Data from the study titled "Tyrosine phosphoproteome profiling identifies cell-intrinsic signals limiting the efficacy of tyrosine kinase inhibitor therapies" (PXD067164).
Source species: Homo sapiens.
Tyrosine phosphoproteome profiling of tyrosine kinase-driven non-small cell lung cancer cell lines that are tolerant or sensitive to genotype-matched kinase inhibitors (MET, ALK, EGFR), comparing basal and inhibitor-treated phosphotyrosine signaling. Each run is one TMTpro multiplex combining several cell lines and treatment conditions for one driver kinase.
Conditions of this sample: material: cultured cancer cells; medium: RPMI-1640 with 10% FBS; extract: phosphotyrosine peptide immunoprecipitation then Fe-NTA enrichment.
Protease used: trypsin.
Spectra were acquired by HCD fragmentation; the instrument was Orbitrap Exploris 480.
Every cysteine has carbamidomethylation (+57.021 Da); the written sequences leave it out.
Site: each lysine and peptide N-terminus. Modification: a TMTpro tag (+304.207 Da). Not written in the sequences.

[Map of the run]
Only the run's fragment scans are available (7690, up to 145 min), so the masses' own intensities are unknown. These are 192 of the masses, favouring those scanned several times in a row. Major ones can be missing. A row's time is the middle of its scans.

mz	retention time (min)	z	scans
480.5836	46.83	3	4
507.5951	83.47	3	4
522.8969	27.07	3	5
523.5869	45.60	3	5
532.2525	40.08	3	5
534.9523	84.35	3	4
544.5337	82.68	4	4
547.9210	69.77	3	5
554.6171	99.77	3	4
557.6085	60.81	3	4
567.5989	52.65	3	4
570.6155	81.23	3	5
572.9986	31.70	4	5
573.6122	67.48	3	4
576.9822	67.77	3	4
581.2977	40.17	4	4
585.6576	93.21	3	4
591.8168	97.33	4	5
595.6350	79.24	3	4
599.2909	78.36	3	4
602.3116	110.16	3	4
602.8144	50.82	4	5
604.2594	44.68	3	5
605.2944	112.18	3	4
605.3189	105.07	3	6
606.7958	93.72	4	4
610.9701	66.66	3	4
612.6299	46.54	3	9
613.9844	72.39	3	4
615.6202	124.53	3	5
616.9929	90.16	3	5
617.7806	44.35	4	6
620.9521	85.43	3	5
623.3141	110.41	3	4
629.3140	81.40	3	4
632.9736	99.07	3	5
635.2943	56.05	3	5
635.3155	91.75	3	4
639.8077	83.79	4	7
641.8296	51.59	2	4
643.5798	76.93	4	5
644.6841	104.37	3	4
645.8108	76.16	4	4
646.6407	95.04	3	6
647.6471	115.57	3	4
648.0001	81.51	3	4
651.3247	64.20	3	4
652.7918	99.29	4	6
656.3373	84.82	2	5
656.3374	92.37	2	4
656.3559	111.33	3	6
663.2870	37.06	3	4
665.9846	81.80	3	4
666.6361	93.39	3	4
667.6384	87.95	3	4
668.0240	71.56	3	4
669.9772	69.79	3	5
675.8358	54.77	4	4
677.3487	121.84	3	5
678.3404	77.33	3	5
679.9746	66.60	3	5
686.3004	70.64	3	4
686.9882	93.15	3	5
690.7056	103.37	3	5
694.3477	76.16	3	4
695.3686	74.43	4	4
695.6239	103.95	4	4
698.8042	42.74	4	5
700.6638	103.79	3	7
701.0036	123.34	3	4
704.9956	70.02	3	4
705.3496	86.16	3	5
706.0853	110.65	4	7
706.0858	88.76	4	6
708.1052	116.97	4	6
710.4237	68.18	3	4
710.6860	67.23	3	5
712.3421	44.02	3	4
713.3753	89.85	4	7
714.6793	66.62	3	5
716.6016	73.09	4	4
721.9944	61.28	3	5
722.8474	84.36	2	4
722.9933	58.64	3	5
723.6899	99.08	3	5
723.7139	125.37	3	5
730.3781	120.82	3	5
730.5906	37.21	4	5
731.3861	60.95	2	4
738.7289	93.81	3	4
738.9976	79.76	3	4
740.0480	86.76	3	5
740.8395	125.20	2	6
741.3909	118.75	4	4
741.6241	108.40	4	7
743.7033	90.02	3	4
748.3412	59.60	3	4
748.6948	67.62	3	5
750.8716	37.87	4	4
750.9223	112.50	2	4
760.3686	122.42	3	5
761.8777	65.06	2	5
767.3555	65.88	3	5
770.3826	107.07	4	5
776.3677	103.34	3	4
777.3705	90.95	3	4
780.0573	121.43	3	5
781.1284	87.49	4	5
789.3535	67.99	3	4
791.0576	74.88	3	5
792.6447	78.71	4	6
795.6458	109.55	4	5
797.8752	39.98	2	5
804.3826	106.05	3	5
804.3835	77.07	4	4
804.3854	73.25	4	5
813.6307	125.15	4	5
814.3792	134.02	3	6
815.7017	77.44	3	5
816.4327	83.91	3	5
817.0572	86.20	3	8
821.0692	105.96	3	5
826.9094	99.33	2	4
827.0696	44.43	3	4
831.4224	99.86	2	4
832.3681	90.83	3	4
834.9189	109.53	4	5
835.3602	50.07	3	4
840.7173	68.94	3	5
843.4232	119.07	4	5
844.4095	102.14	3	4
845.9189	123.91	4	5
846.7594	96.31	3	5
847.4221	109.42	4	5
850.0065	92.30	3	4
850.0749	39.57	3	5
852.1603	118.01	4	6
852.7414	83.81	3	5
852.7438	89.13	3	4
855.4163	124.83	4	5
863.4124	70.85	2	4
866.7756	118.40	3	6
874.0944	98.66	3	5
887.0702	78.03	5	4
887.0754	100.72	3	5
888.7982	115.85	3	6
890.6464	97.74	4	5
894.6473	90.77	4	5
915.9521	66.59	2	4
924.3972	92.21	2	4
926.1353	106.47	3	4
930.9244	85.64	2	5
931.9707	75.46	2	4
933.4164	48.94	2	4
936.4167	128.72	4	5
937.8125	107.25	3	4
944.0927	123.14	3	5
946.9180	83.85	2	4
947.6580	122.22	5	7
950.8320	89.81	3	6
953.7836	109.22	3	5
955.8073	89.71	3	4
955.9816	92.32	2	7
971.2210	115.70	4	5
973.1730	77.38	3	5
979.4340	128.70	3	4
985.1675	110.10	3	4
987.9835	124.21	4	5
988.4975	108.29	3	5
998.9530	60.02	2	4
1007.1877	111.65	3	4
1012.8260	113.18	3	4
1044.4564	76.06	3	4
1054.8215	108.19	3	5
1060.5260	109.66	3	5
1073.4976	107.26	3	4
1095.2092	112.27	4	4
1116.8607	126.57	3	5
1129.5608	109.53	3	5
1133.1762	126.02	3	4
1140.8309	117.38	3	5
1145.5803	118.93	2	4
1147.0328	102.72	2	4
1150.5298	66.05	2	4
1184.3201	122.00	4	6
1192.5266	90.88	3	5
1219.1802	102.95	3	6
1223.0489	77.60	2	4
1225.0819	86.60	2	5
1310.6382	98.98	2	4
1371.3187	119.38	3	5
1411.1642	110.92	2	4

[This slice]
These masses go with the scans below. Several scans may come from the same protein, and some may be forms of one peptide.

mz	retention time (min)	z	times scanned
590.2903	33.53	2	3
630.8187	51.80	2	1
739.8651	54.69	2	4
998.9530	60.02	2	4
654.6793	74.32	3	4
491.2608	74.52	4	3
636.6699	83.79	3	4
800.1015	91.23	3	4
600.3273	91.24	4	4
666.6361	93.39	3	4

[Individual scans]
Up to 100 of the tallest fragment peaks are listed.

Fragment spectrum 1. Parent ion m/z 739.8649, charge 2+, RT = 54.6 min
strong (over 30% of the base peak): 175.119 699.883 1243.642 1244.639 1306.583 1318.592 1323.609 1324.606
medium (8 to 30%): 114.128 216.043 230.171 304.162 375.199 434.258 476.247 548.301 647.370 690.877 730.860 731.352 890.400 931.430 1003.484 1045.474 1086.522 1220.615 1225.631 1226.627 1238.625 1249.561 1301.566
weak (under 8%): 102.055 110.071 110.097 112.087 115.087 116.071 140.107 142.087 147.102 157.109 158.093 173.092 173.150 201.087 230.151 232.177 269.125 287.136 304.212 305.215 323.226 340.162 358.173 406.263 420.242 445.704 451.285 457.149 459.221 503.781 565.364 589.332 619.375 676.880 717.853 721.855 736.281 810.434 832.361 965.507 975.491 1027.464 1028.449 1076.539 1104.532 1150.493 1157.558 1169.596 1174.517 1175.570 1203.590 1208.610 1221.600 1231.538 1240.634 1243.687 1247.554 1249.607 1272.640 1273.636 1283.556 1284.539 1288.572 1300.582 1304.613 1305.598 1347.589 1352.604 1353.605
Interpreted peaks:
175.119: y1
304.162: y2
375.199: y3
476.247: y4
589.332: y5
832.361: y6
931.430: y7
1045.474: y8
434.258: b1
548.301: b2
647.370: b3
890.400: b4
1003.484: b5
1104.532: b6
1175.570: b7
1304.613: b8
157.109: y1-H2O
158.093: y1-NH3
287.136: y2-NH3
358.173: y3-NH3
459.221: y4-NH3
1027.464: y8-H2O
1028.449: y8-NH3
1086.522: b6-H2O
1157.558: b7-H2O
406.263: a1
619.375: a3
975.491: a5
1076.539: a6
690.877: precursor-H3PO4++
730.860: precursor-H2O++
731.352: precursor-NH3++
457.149: NVY[Phospho] internal
102.055: immonium E
112.087: immonium R-NH3
216.043: immonium Y(ph)
305.215: cleaved tag
Likeliest peptide: ENVY[Phospho]LTAER
Reliability: 99%
Source protein: Retinol dehydrogenase 10 (RDH10, Q8IZV5)

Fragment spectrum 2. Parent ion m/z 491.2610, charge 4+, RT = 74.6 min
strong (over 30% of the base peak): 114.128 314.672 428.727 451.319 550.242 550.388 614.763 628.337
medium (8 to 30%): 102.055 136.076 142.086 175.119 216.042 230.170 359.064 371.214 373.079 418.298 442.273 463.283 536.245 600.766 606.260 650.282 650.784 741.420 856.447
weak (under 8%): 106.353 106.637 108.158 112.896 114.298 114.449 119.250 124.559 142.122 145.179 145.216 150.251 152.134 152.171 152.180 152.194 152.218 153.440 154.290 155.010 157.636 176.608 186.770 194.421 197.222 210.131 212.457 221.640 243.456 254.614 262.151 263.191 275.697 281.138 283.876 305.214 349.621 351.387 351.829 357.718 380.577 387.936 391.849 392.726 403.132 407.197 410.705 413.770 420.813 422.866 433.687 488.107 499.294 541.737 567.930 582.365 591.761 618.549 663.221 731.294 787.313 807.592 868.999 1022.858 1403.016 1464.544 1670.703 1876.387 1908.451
Interpreted peaks:
451.319: y1
550.388: y2
275.697: y2++
442.273: b1
221.640: b1++
499.294: b2
628.337: b3
314.672: b3++
741.420: b4
371.214: b4++
856.447: b5
428.727: b5++
550.242: b6++
614.763: b7++
650.282: b8++
359.064: DY[Phospho] internal
373.079: Y[Phospho]E internal
488.107: DY[Phospho]E internal
102.055: immonium E
136.076: immonium Y
216.042: immonium Y(ph)
305.214: cleaved tag
650.784: b8++ isotope
Likeliest peptide: HGEIDY[Phospho]EAIVK
Reliability: 99%
Source protein: 26S proteasome regulatory subunit 10B (PSMC6, P62333)

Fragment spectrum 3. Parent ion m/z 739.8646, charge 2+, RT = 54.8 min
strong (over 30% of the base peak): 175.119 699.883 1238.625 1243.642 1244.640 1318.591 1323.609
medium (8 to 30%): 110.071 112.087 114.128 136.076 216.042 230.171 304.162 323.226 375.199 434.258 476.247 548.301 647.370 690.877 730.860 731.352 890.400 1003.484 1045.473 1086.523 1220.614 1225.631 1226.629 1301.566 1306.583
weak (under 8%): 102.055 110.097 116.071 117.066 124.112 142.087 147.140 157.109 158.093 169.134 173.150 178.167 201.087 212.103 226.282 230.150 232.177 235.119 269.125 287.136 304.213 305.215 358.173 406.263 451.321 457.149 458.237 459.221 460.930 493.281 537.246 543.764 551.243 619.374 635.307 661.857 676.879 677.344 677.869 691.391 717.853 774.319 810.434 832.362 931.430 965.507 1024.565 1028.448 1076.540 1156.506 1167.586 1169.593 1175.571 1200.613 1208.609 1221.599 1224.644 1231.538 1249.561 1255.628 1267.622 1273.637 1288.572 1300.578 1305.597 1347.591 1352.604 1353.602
The same precursor as scan 1 and at about the same time. Shared peaks include that scan's b7, y1, y2, y3, y4, y6, y7 and y8.
Interpreted peaks:
175.119: y1
304.162: y2
375.199: y3
476.247: y4
832.362: y6
931.430: y7
1045.473: y8
434.258: b1
548.301: b2
647.370: b3
890.400: b4
1003.484: b5
1175.571: b7
157.109: y1-H2O
158.093: y1-NH3
287.136: y2-NH3
358.173: y3-NH3
458.237: y4-H2O
459.221: y4-NH3
1028.448: y8-NH3
1086.523: b6-H2O
406.263: a1
619.374: a3
690.877: precursor-H3PO4++
730.860: precursor-H2O++
731.352: precursor-NH3++
457.149: NVY[Phospho] internal
102.055: immonium E
112.087: immonium R-NH3
136.076: immonium Y
216.042: immonium Y(ph)
305.215: cleaved tag
Likeliest peptide: ENVY[Phospho]LTAER
Reliability: 99%
Source protein: Retinol dehydrogenase 10 (RDH10, Q8IZV5)

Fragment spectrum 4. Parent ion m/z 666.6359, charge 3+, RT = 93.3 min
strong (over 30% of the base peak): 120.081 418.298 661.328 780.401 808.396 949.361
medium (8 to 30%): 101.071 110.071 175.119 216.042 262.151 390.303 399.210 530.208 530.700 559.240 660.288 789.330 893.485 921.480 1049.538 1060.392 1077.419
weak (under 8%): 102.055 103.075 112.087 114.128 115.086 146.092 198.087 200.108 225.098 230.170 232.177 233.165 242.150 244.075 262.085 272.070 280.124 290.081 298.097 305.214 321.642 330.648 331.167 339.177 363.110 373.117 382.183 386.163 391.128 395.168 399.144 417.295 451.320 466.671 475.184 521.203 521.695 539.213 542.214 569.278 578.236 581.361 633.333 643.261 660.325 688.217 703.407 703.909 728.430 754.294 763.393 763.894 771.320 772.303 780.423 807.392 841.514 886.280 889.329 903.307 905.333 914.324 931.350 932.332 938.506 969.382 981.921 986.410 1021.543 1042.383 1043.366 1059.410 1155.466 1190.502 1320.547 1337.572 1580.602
Interpreted peaks:
175.119: y1
262.151: y2
399.210: y3
200.108: y3++
559.240: y4
280.124: y4++
660.288: y5
330.648: y5++
789.330: y6
395.168: y6++
949.361: y7
475.184: y7++
1077.419: y8
539.213: y8++
1190.502: y9
1337.572: y10
1580.602: y11
418.298: b1
661.328: b2
808.396: b3
921.480: b4
1049.538: b5
382.183: y3-NH3
542.214: y4-NH3
643.261: y5-NH3
321.642: y5-H2O++
771.320: y6-H2O
772.303: y6-NH3
386.163: y6-H2O++
931.350: y7-H2O
932.332: y7-NH3
466.671: y7-NH3++
1059.410: y8-H2O
1060.392: y8-NH3
530.208: y8-H2O++
530.700: y8-NH3++
1320.547: y10-NH3
390.303: a1
633.333: a2
780.401: a3
893.485: a4
1021.543: a5
225.098: HS internal
242.150: LQ internal
244.075: TC-H2O internal
262.085: TC internal
272.070: CE-H2O internal
290.081: CE internal
298.097: CH internal
373.117: CET-H2O internal
391.128: CET internal
399.144: TCH internal
101.071: immonium Q
102.055: immonium E
110.071: immonium H
112.087: immonium R-NH3
120.081: immonium F
216.042: immonium Y(ph)
305.214: cleaved tag
Likeliest peptide: LY[Phospho]FLQCETCHSR
Reliability: 99%
Source protein: Eukaryotic translation initiation factor 2 subunit 2 (EIF2S2, P20042)

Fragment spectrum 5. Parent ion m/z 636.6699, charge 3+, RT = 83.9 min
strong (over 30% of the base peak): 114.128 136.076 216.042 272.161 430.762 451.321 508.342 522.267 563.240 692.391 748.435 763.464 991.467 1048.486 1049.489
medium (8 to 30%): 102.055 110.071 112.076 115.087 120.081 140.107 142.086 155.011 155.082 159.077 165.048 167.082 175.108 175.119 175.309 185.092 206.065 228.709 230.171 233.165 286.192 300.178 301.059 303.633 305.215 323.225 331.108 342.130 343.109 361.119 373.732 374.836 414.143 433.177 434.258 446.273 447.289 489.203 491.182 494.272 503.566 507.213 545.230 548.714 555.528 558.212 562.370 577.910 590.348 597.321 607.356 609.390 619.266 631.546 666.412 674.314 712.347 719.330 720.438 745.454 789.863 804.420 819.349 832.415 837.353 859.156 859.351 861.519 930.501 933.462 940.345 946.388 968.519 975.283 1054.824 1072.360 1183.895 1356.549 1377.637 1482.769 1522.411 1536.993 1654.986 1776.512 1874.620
Interpreted peaks:
451.321: y1
508.342: y2
609.390: y3
666.412: y4
763.464: y5
430.762: y6++
522.267: b2
748.435: b4
991.467: b5
1048.486: b6
745.454: y5-H2O
494.272: a2
607.356: a3
720.438: a4
414.143: LY[Phospho]G internal
136.076: immonium Y
216.042: immonium Y(ph)
305.215: cleaved tag
1049.489: b6 isotope
Likeliest peptide: GCLLY[Phospho]GPPGTGK
Reliability: 99%
Source protein: 26S proteasome regulatory subunit 10B (PSMC6, P62333)

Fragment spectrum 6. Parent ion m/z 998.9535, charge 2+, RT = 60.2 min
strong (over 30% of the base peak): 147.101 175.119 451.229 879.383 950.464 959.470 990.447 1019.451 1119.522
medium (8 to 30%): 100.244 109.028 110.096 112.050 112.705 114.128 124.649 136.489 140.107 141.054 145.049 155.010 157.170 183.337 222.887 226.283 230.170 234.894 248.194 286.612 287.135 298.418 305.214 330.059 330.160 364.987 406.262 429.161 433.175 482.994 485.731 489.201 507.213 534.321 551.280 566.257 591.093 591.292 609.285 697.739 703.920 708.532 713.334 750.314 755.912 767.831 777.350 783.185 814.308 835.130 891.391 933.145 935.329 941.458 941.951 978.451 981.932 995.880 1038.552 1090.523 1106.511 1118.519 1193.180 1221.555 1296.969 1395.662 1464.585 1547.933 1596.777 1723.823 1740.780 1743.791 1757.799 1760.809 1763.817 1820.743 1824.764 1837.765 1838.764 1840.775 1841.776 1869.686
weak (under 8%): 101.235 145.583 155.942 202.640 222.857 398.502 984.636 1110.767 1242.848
Interpreted peaks:
175.119: y1
451.229: y3
566.257: y4
879.383: y7
978.451: y8
1106.511: y9
406.262: b1
534.321: b2
777.350: b3
891.391: b4
1019.451: b5
1118.519: b6
287.135: y2-NH3
1090.523: a6
990.447: precursor-NH3++
429.161: PSED internal
305.214: cleaved tag
Likeliest peptide: TQY[Phospho]NQVPSEDFER
Reliability: 99%
Source protein: Coxsackievirus and adenovirus receptor (CXADR, P78310)

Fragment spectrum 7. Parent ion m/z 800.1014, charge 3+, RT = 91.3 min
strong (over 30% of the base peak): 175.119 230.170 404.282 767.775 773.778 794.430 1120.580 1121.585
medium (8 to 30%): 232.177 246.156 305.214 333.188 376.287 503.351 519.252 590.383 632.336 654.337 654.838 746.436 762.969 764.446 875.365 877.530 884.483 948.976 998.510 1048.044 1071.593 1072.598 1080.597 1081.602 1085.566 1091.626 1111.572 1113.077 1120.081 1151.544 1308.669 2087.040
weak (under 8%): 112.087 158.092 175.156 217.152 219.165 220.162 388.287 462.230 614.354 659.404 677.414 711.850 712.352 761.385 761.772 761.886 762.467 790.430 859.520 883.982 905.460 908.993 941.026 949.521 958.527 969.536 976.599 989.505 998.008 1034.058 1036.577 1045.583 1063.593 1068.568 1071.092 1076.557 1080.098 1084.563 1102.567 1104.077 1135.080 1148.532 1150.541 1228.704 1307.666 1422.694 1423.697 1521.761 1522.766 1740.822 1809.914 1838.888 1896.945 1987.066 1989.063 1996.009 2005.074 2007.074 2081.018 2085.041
Interpreted peaks:
175.119: y1
246.156: y2
333.188: y3
462.230: y4
519.252: y5
632.336: y6
875.365: y7
1307.666: y8
654.337: y8++
1422.694: y9
711.850: y9++
1521.761: y10
761.385: y10++
998.008: y15++
404.282: b1
503.351: b2
590.383: b3
677.414: b4
764.446: b5
877.530: b6
976.599: b7
1091.626: b8
762.467: b9++
883.982: b10++
158.092: y1-NH3
659.404: b4-H2O
746.436: b5-H2O
859.520: b6-H2O
1068.568: b14-NH3++
1104.077: b15-NH3++
376.287: a1
794.430: precursor-NH3+++
112.087: immonium R-NH3
305.214: cleaved tag
654.838: y8++ isotope
712.352: y9++ isotope
762.969: b9++ isotope
1308.669: y8 isotope
1423.697: y9 isotope
1522.766: y10 isotope
Likeliest peptide: VVSSSIVDKY[Phospho]IGESAR
Reliability: 99%
Source protein: 26S proteasome regulatory subunit 10B (PSMC6, P62333)

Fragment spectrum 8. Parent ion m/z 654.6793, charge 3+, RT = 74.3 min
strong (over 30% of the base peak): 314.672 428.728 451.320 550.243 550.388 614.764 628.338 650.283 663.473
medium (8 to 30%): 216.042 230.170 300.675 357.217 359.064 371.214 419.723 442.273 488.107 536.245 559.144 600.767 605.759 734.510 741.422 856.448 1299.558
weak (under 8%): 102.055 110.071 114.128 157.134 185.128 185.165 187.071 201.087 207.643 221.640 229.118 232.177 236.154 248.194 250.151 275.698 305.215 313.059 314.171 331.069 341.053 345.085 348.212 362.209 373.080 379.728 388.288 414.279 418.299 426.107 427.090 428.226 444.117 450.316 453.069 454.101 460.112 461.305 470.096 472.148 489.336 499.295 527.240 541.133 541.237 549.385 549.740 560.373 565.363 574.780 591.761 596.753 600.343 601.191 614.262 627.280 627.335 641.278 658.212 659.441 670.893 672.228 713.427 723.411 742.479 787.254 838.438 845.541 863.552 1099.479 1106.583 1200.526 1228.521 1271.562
The same neutral mass as scan 2, in a different charge state and at about the same time. Recurring here: scan 2's b5, b5++, b6++, b7++, b8++, y1, y2 and y2++.
Interpreted peaks:
451.320: y1
550.388: y2
275.698: y2++
663.473: y3
734.510: y4
863.552: y5
1106.583: y6
442.273: b1
221.640: b1++
499.295: b2
250.151: b2++
628.338: b3
314.672: b3++
741.422: b4
371.214: b4++
856.448: b5
428.728: b5++
1099.479: b6
550.243: b6++
1228.521: b7
614.764: b7++
1299.558: b8
650.283: b8++
845.541: y5-H2O
723.411: b4-H2O
362.209: b4-H2O++
838.438: b5-H2O
419.723: b5-H2O++
541.237: b6-H2O++
605.759: b7-H2O++
641.278: b8-H2O++
414.279: a1
600.343: a3
713.427: a4
1200.526: a7
1271.562: a8
157.134: AI-CO internal
185.128: AI internal
187.071: GE internal
201.087: EA internal
229.118: ID internal
314.171: EAI internal
331.069: DY[Phospho]-CO internal
345.085: Y[Phospho]E-CO internal
359.064: DY[Phospho] internal
373.080: Y[Phospho]E internal
426.107: Y[Phospho]EA-H2O internal
444.117: Y[Phospho]EA internal
470.096: DY[Phospho]E-H2O internal
472.148: IDY[Phospho] internal
488.107: DY[Phospho]E internal
559.144: DY[Phospho]EA internal
601.191: EIDY[Phospho] internal
102.055: immonium E
110.071: immonium H
216.042: immonium Y(ph)
305.215: cleaved tag
Likeliest peptide: HGEIDY[Phospho]EAIVK
Reliability: 99%
Source protein: 26S proteasome regulatory subunit 10B (PSMC6, P62333)

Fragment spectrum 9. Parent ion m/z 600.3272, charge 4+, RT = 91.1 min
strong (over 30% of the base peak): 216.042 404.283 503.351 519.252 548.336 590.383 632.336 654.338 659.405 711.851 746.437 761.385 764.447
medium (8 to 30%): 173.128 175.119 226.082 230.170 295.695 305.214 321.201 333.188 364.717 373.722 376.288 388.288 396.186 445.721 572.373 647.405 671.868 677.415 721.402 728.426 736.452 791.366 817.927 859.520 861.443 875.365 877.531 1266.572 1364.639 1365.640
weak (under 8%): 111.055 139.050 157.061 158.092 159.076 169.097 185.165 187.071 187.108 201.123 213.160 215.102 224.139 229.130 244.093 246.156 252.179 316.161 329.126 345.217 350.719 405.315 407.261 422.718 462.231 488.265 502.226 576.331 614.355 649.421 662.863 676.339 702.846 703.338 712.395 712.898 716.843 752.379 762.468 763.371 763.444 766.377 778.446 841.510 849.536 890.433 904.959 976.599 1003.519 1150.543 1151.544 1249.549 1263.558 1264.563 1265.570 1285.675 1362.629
Same neutral mass as scan 7, at another charge and at about the same time. Shared peaks include that scan's y3, y4, y5, y6, y7, y8++, y9++ and y10++.
Interpreted peaks:
175.119: y1
246.156: y2
333.188: y3
462.231: y4
519.252: y5
632.336: y6
875.365: y7
654.338: y8++
711.851: y9++
761.385: y10++
817.927: y11++
861.443: y12++
904.959: y13++
404.283: b1
503.351: b2
590.383: b3
677.415: b4
764.447: b5
877.531: b6
976.599: b7
762.468: b9++
158.092: y1-NH3
229.130: y2-NH3
316.161: y3-NH3
502.226: y5-NH3
702.846: y9-H2O++
703.338: y9-NH3++
752.379: y10-H2O++
572.373: b3-H2O
659.405: b4-H2O
746.437: b5-H2O
859.520: b6-H2O
376.288: a1
649.421: a4
736.452: a5
849.536: a6
159.076: SA internal
169.097: VS-H2O internal
173.128: SI-CO internal
185.165: IV-CO internal
187.071: GE internal
187.108: VS internal
201.123: SI internal
213.160: IV internal
215.102: VD internal
548.336: DK internal
647.405: VDK internal
676.339: KY[Phospho] internal
791.366: DKY[Phospho] internal
890.433: VDKY[Phospho] internal
216.042: immonium Y(ph)
305.214: cleaved tag
Likeliest peptide: VVSSSIVDKY[Phospho]IGESAR
Reliability: 99%
Source protein: 26S proteasome regulatory subunit 10B (PSMC6, P62333)

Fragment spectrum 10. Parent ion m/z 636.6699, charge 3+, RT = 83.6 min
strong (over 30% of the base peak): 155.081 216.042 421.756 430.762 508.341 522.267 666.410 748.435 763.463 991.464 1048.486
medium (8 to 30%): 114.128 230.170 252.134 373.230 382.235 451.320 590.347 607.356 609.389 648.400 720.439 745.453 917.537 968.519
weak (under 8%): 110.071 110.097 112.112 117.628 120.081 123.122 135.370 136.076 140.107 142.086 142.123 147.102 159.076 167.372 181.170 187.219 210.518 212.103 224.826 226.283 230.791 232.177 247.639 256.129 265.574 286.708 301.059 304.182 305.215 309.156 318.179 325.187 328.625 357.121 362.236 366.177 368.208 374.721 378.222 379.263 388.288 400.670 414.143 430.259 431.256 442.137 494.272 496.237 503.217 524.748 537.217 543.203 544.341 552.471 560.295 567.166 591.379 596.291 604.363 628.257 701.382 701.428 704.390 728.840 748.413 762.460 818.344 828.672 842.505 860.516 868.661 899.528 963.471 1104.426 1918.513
Same precursor as scan 5 and at about the same time. The peaks in common include that scan's b5, b6, y1, y2, y3, y4, y5 and y6++.
Interpreted peaks:
451.320: y1
508.341: y2
609.389: y3
666.410: y4
763.463: y5
382.235: y5++
860.516: y6
430.762: y6++
917.537: y7
362.236: b1
522.267: b2
748.435: b4
991.464: b5
1048.486: b6
591.379: y3-H2O
648.400: y4-H2O
745.453: y5-H2O
373.230: y5-H2O++
842.505: y6-H2O
421.756: y6-H2O++
899.528: y7-H2O
494.272: a2
607.356: a3
720.439: a4
963.471: a5
155.081: GP internal
159.076: GT internal
252.134: GPP internal
256.129: PGT internal
301.059: Y[Phospho]G internal
309.156: GPPG internal
357.121: LY[Phospho] internal
414.143: LY[Phospho]G internal
136.076: immonium Y
216.042: immonium Y(ph)
305.215: cleaved tag
Likeliest peptide: GCLLY[Phospho]GPPGTGK
Reliability: 99%
Source protein: 26S proteasome regulatory subunit 10B (PSMC6, P62333)

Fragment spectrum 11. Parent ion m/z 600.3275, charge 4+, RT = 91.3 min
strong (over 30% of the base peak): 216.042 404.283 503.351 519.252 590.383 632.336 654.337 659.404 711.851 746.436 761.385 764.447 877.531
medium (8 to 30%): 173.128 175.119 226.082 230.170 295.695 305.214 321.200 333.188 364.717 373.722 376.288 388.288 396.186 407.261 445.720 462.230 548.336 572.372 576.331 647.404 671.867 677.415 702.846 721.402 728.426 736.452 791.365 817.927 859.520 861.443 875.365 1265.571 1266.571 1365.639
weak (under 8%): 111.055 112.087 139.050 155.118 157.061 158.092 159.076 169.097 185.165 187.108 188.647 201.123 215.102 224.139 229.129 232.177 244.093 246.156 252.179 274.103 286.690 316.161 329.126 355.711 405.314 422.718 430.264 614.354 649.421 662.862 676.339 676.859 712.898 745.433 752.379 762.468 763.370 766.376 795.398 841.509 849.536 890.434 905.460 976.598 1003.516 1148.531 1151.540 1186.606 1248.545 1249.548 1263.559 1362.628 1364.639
Same precursor as scan 9 and at about the same time. Shared peaks include scan 9's y5, y6, y7, y8++, y9++, y10++, y11++ and y12++.
Interpreted peaks:
175.119: y1
246.156: y2
333.188: y3
462.230: y4
519.252: y5
632.336: y6
875.365: y7
654.337: y8++
711.851: y9++
761.385: y10++
817.927: y11++
861.443: y12++
404.283: b1
503.351: b2
590.383: b3
677.415: b4
764.447: b5
877.531: b6
976.598: b7
762.468: b9++
158.092: y1-NH3
229.129: y2-NH3
316.161: y3-NH3
702.846: y9-H2O++
752.379: y10-H2O++
572.372: b3-H2O
659.404: b4-H2O
746.436: b5-H2O
859.520: b6-H2O
376.288: a1
649.421: a4
736.452: a5
849.536: a6
159.076: SA internal
169.097: VS-H2O internal
173.128: SI-CO internal
187.108: VS internal
201.123: SI internal
215.102: VD internal
274.103: GES internal
548.336: DK internal
647.404: VDK internal
676.339: KY[Phospho] internal
791.365: DKY[Phospho] internal
890.434: VDKY[Phospho] internal
112.087: immonium R-NH3
216.042: immonium Y(ph)
305.214: cleaved tag
Likeliest peptide: VVSSSIVDKY[Phospho]IGESAR
Reliability: 99%
Source protein: 26S proteasome regulatory subunit 10B (PSMC6, P62333)

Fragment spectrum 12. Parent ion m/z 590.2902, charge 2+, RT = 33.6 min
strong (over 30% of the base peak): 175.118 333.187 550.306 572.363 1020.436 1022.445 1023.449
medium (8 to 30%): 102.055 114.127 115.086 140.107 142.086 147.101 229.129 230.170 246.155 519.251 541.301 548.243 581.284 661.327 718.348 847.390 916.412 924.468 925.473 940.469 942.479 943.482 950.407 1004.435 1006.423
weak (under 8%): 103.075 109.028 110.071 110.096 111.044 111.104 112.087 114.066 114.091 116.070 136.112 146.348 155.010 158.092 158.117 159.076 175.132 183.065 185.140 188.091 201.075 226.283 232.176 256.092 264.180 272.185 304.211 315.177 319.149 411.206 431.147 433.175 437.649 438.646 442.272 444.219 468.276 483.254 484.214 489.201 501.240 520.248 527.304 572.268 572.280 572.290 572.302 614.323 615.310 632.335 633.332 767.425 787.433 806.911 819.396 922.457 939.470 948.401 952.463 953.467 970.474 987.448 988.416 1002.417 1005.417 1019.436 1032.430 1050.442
Against scan 9, the neutral mass is about 1218.71 Da lighter. Shared peaks include that scan's y1, y2, y3, y5 and y6.
Interpreted peaks:
175.118: y1
246.155: y2
333.187: y3
519.251: y5
632.335: y6
548.243: b1
661.327: b2
718.348: b3
847.390: b4
158.092: y1-NH3
229.129: y2-NH3
315.177: y3-H2O
444.219: y4-H2O
501.240: y5-H2O
614.323: y6-H2O
615.310: y6-NH3
916.412: b5-H2O
987.448: b6-H2O
520.248: a1
633.332: a2
819.396: a4
541.301: precursor-H3PO4++
581.284: precursor-H2O++
102.055: immonium E
112.087: immonium R-NH3
Likeliest peptide: Y[Phospho]IGESAR
Reliability: 99%
Source protein: 26S proteasome regulatory subunit 10B (PSMC6, P62333)

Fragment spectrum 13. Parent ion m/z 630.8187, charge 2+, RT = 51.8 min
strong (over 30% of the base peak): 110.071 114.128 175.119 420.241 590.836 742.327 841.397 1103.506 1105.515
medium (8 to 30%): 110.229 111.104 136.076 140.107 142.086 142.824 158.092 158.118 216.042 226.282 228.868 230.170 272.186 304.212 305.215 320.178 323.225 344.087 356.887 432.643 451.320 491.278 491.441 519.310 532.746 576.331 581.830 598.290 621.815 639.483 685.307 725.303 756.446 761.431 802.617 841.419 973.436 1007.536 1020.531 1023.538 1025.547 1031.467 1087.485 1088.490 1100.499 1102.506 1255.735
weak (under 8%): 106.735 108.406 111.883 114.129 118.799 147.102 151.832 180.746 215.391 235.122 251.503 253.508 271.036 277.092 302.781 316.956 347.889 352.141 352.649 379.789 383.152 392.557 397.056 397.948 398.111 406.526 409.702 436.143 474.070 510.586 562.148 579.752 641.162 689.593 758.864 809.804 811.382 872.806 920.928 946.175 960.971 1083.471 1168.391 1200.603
Interpreted peaks:
175.119: y1
685.307: y5
742.327: y6
841.397: y7
420.241: b1
519.310: b2
576.331: b3
973.436: b6
158.092: y1-NH3
725.303: y6-NH3
581.830: precursor-H3PO4++
621.815: precursor-H2O++
398.111: GPY[Phospho] internal
136.076: immonium Y
216.042: immonium Y(ph)
305.215: cleaved tag
Likeliest peptide: DVGPY[Phospho]GIR
Reliability: 98%
Source protein: Nucleosome-remodeling factor subunit BPTF (BPTF, Q12830)

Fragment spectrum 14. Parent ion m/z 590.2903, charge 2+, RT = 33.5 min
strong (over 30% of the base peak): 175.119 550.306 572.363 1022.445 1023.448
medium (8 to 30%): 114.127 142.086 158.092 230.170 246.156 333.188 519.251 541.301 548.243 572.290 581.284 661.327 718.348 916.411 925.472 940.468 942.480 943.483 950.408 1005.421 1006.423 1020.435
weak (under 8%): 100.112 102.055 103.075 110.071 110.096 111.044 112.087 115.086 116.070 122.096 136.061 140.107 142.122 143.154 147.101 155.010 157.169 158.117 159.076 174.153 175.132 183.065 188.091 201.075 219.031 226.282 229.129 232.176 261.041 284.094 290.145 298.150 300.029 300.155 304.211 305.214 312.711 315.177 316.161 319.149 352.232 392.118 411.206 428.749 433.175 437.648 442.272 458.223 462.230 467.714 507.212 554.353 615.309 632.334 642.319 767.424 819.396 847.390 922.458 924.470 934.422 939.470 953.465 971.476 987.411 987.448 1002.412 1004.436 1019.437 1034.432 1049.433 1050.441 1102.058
Same precursor as scan 12 and at about the same time. The peaks in common include that scan's b2, b3, b4, y1, y2, y3, y5 and y6.
Interpreted peaks:
175.119: y1
246.156: y2
333.188: y3
462.230: y4
519.251: y5
632.334: y6
548.243: b1
661.327: b2
718.348: b3
847.390: b4
934.422: b5
158.092: y1-NH3
229.129: y2-NH3
315.177: y3-H2O
316.161: y3-NH3
615.309: y6-NH3
916.411: b5-H2O
987.448: b6-H2O
819.396: a4
541.301: precursor-H3PO4++
581.284: precursor-H2O++
300.155: IGE internal
102.055: immonium E
112.087: immonium R-NH3
305.214: cleaved tag
Likeliest peptide: Y[Phospho]IGESAR
Reliability: 99%
Source protein: 26S proteasome regulatory subunit 10B (PSMC6, P62333)

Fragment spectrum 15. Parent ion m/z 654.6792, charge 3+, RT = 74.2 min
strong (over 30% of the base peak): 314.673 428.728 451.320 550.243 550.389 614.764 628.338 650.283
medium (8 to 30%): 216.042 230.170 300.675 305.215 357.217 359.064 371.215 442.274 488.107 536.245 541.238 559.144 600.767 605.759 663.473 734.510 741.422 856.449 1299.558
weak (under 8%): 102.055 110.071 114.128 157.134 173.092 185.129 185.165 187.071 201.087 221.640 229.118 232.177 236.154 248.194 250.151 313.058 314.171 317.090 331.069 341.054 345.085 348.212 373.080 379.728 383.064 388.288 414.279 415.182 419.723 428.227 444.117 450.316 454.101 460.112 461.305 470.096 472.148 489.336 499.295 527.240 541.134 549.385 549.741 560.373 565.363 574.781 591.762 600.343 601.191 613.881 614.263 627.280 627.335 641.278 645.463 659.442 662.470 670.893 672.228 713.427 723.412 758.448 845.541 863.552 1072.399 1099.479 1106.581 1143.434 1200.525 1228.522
The same precursor as scan 8 and at about the same time. The peaks in common include scan 8's b8, b8++, y1, y2, y3, y4, y5 and y6.
Interpreted peaks:
451.320: y1
550.389: y2
663.473: y3
734.510: y4
863.552: y5
1106.581: y6
442.274: b1
221.640: b1++
499.295: b2
250.151: b2++
628.338: b3
314.673: b3++
741.422: b4
371.215: b4++
856.449: b5
428.728: b5++
1099.479: b6
550.243: b6++
1228.522: b7
614.764: b7++
1299.558: b8
650.283: b8++
645.463: y3-H2O
845.541: y5-H2O
723.412: b4-H2O
419.723: b5-H2O++
541.238: b6-H2O++
605.759: b7-H2O++
641.278: b8-H2O++
414.279: a1
600.343: a3
713.427: a4
1200.525: a7
157.134: AI-CO internal
173.092: EA-CO internal
185.129: AI internal
187.071: GE internal
201.087: EA internal
229.118: ID internal
314.171: EAI internal
331.069: DY[Phospho]-CO internal
345.085: Y[Phospho]E-CO internal
359.064: DY[Phospho] internal
373.080: Y[Phospho]E internal
415.182: GEID internal
444.117: Y[Phospho]EA internal
470.096: DY[Phospho]E-H2O internal
472.148: IDY[Phospho] internal
488.107: DY[Phospho]E internal
559.144: DY[Phospho]EA internal
601.191: EIDY[Phospho] internal
102.055: immonium E
110.071: immonium H
216.042: immonium Y(ph)
305.215: cleaved tag
Likeliest peptide: HGEIDY[Phospho]EAIVK
Reliability: 99%
Source protein: 26S proteasome regulatory subunit 10B (PSMC6, P62333)

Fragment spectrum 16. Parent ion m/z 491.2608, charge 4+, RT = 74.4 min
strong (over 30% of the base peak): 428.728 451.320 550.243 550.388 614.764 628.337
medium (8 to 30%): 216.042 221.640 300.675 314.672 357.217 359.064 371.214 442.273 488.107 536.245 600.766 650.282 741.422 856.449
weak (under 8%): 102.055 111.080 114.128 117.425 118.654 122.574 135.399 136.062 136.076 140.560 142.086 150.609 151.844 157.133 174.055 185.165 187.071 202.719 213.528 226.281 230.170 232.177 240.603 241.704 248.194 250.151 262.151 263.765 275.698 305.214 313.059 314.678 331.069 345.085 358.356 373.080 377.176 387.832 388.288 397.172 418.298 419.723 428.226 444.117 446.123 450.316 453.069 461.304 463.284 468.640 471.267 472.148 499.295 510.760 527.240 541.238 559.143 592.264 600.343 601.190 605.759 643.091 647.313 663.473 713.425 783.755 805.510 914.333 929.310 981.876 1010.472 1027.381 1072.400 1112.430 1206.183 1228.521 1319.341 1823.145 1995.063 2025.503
The same precursor as scan 2 and at about the same time. Recurring here: scan 2's b5, b5++, b6++, b7++, b8++, y1, y2 and y2++.
Interpreted peaks:
451.320: y1
550.388: y2
275.698: y2++
663.473: y3
442.273: b1
221.640: b1++
499.295: b2
250.151: b2++
628.337: b3
314.672: b3++
741.422: b4
371.214: b4++
856.449: b5
428.728: b5++
550.243: b6++
1228.521: b7
614.764: b7++
650.282: b8++
419.723: b5-H2O++
541.238: b6-H2O++
605.759: b7-H2O++
600.343: a3
713.425: a4
187.071: GE internal
331.069: DY[Phospho]-CO internal
345.085: Y[Phospho]E-CO internal
359.064: DY[Phospho] internal
373.080: Y[Phospho]E internal
444.117: Y[Phospho]EA internal
472.148: IDY[Phospho] internal
488.107: DY[Phospho]E internal
559.143: DY[Phospho]EA internal
601.190: EIDY[Phospho] internal
102.055: immonium E
136.076: immonium Y
216.042: immonium Y(ph)
305.214: cleaved tag
Likeliest peptide: HGEIDY[Phospho]EAIVK
Reliability: 99%
Source protein: 26S proteasome regulatory subunit 10B (PSMC6, P62333)

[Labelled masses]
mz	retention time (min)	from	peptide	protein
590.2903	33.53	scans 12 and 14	Y[Phospho]IGESAR	PSMC6
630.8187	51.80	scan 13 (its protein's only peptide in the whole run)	DVGPY[Phospho]GIR	BPTF (rests on one peptide)
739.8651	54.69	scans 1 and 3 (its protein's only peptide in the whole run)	ENVY[Phospho]LTAER	RDH10 (rests on one peptide)
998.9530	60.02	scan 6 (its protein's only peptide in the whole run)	TQY[Phospho]NQVPSEDFER	CXADR (rests on one peptide)
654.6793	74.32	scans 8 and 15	HGEIDY[Phospho]EAIVK	PSMC6
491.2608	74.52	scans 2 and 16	HGEIDY[Phospho]EAIVK	PSMC6
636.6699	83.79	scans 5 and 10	GCLLY[Phospho]GPPGTGK	PSMC6
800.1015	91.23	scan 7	VVSSSIVDKY[Phospho]IGESAR	PSMC6
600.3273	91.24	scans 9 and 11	VVSSSIVDKY[Phospho]IGESAR	PSMC6
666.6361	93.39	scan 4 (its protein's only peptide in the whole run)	LY[Phospho]FLQCETCHSR	EIF2S2 (rests on one peptide)

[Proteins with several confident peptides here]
- Scans 2, 5, 7, 8, 9, 10, 11, 12, 14, 15 and 16: 4 peptides of 26S proteasome regulatory subunit 10B (PSMC6, P62333). These scans cover residues 169-180, 198-213 and 323-333 of its 389 residues.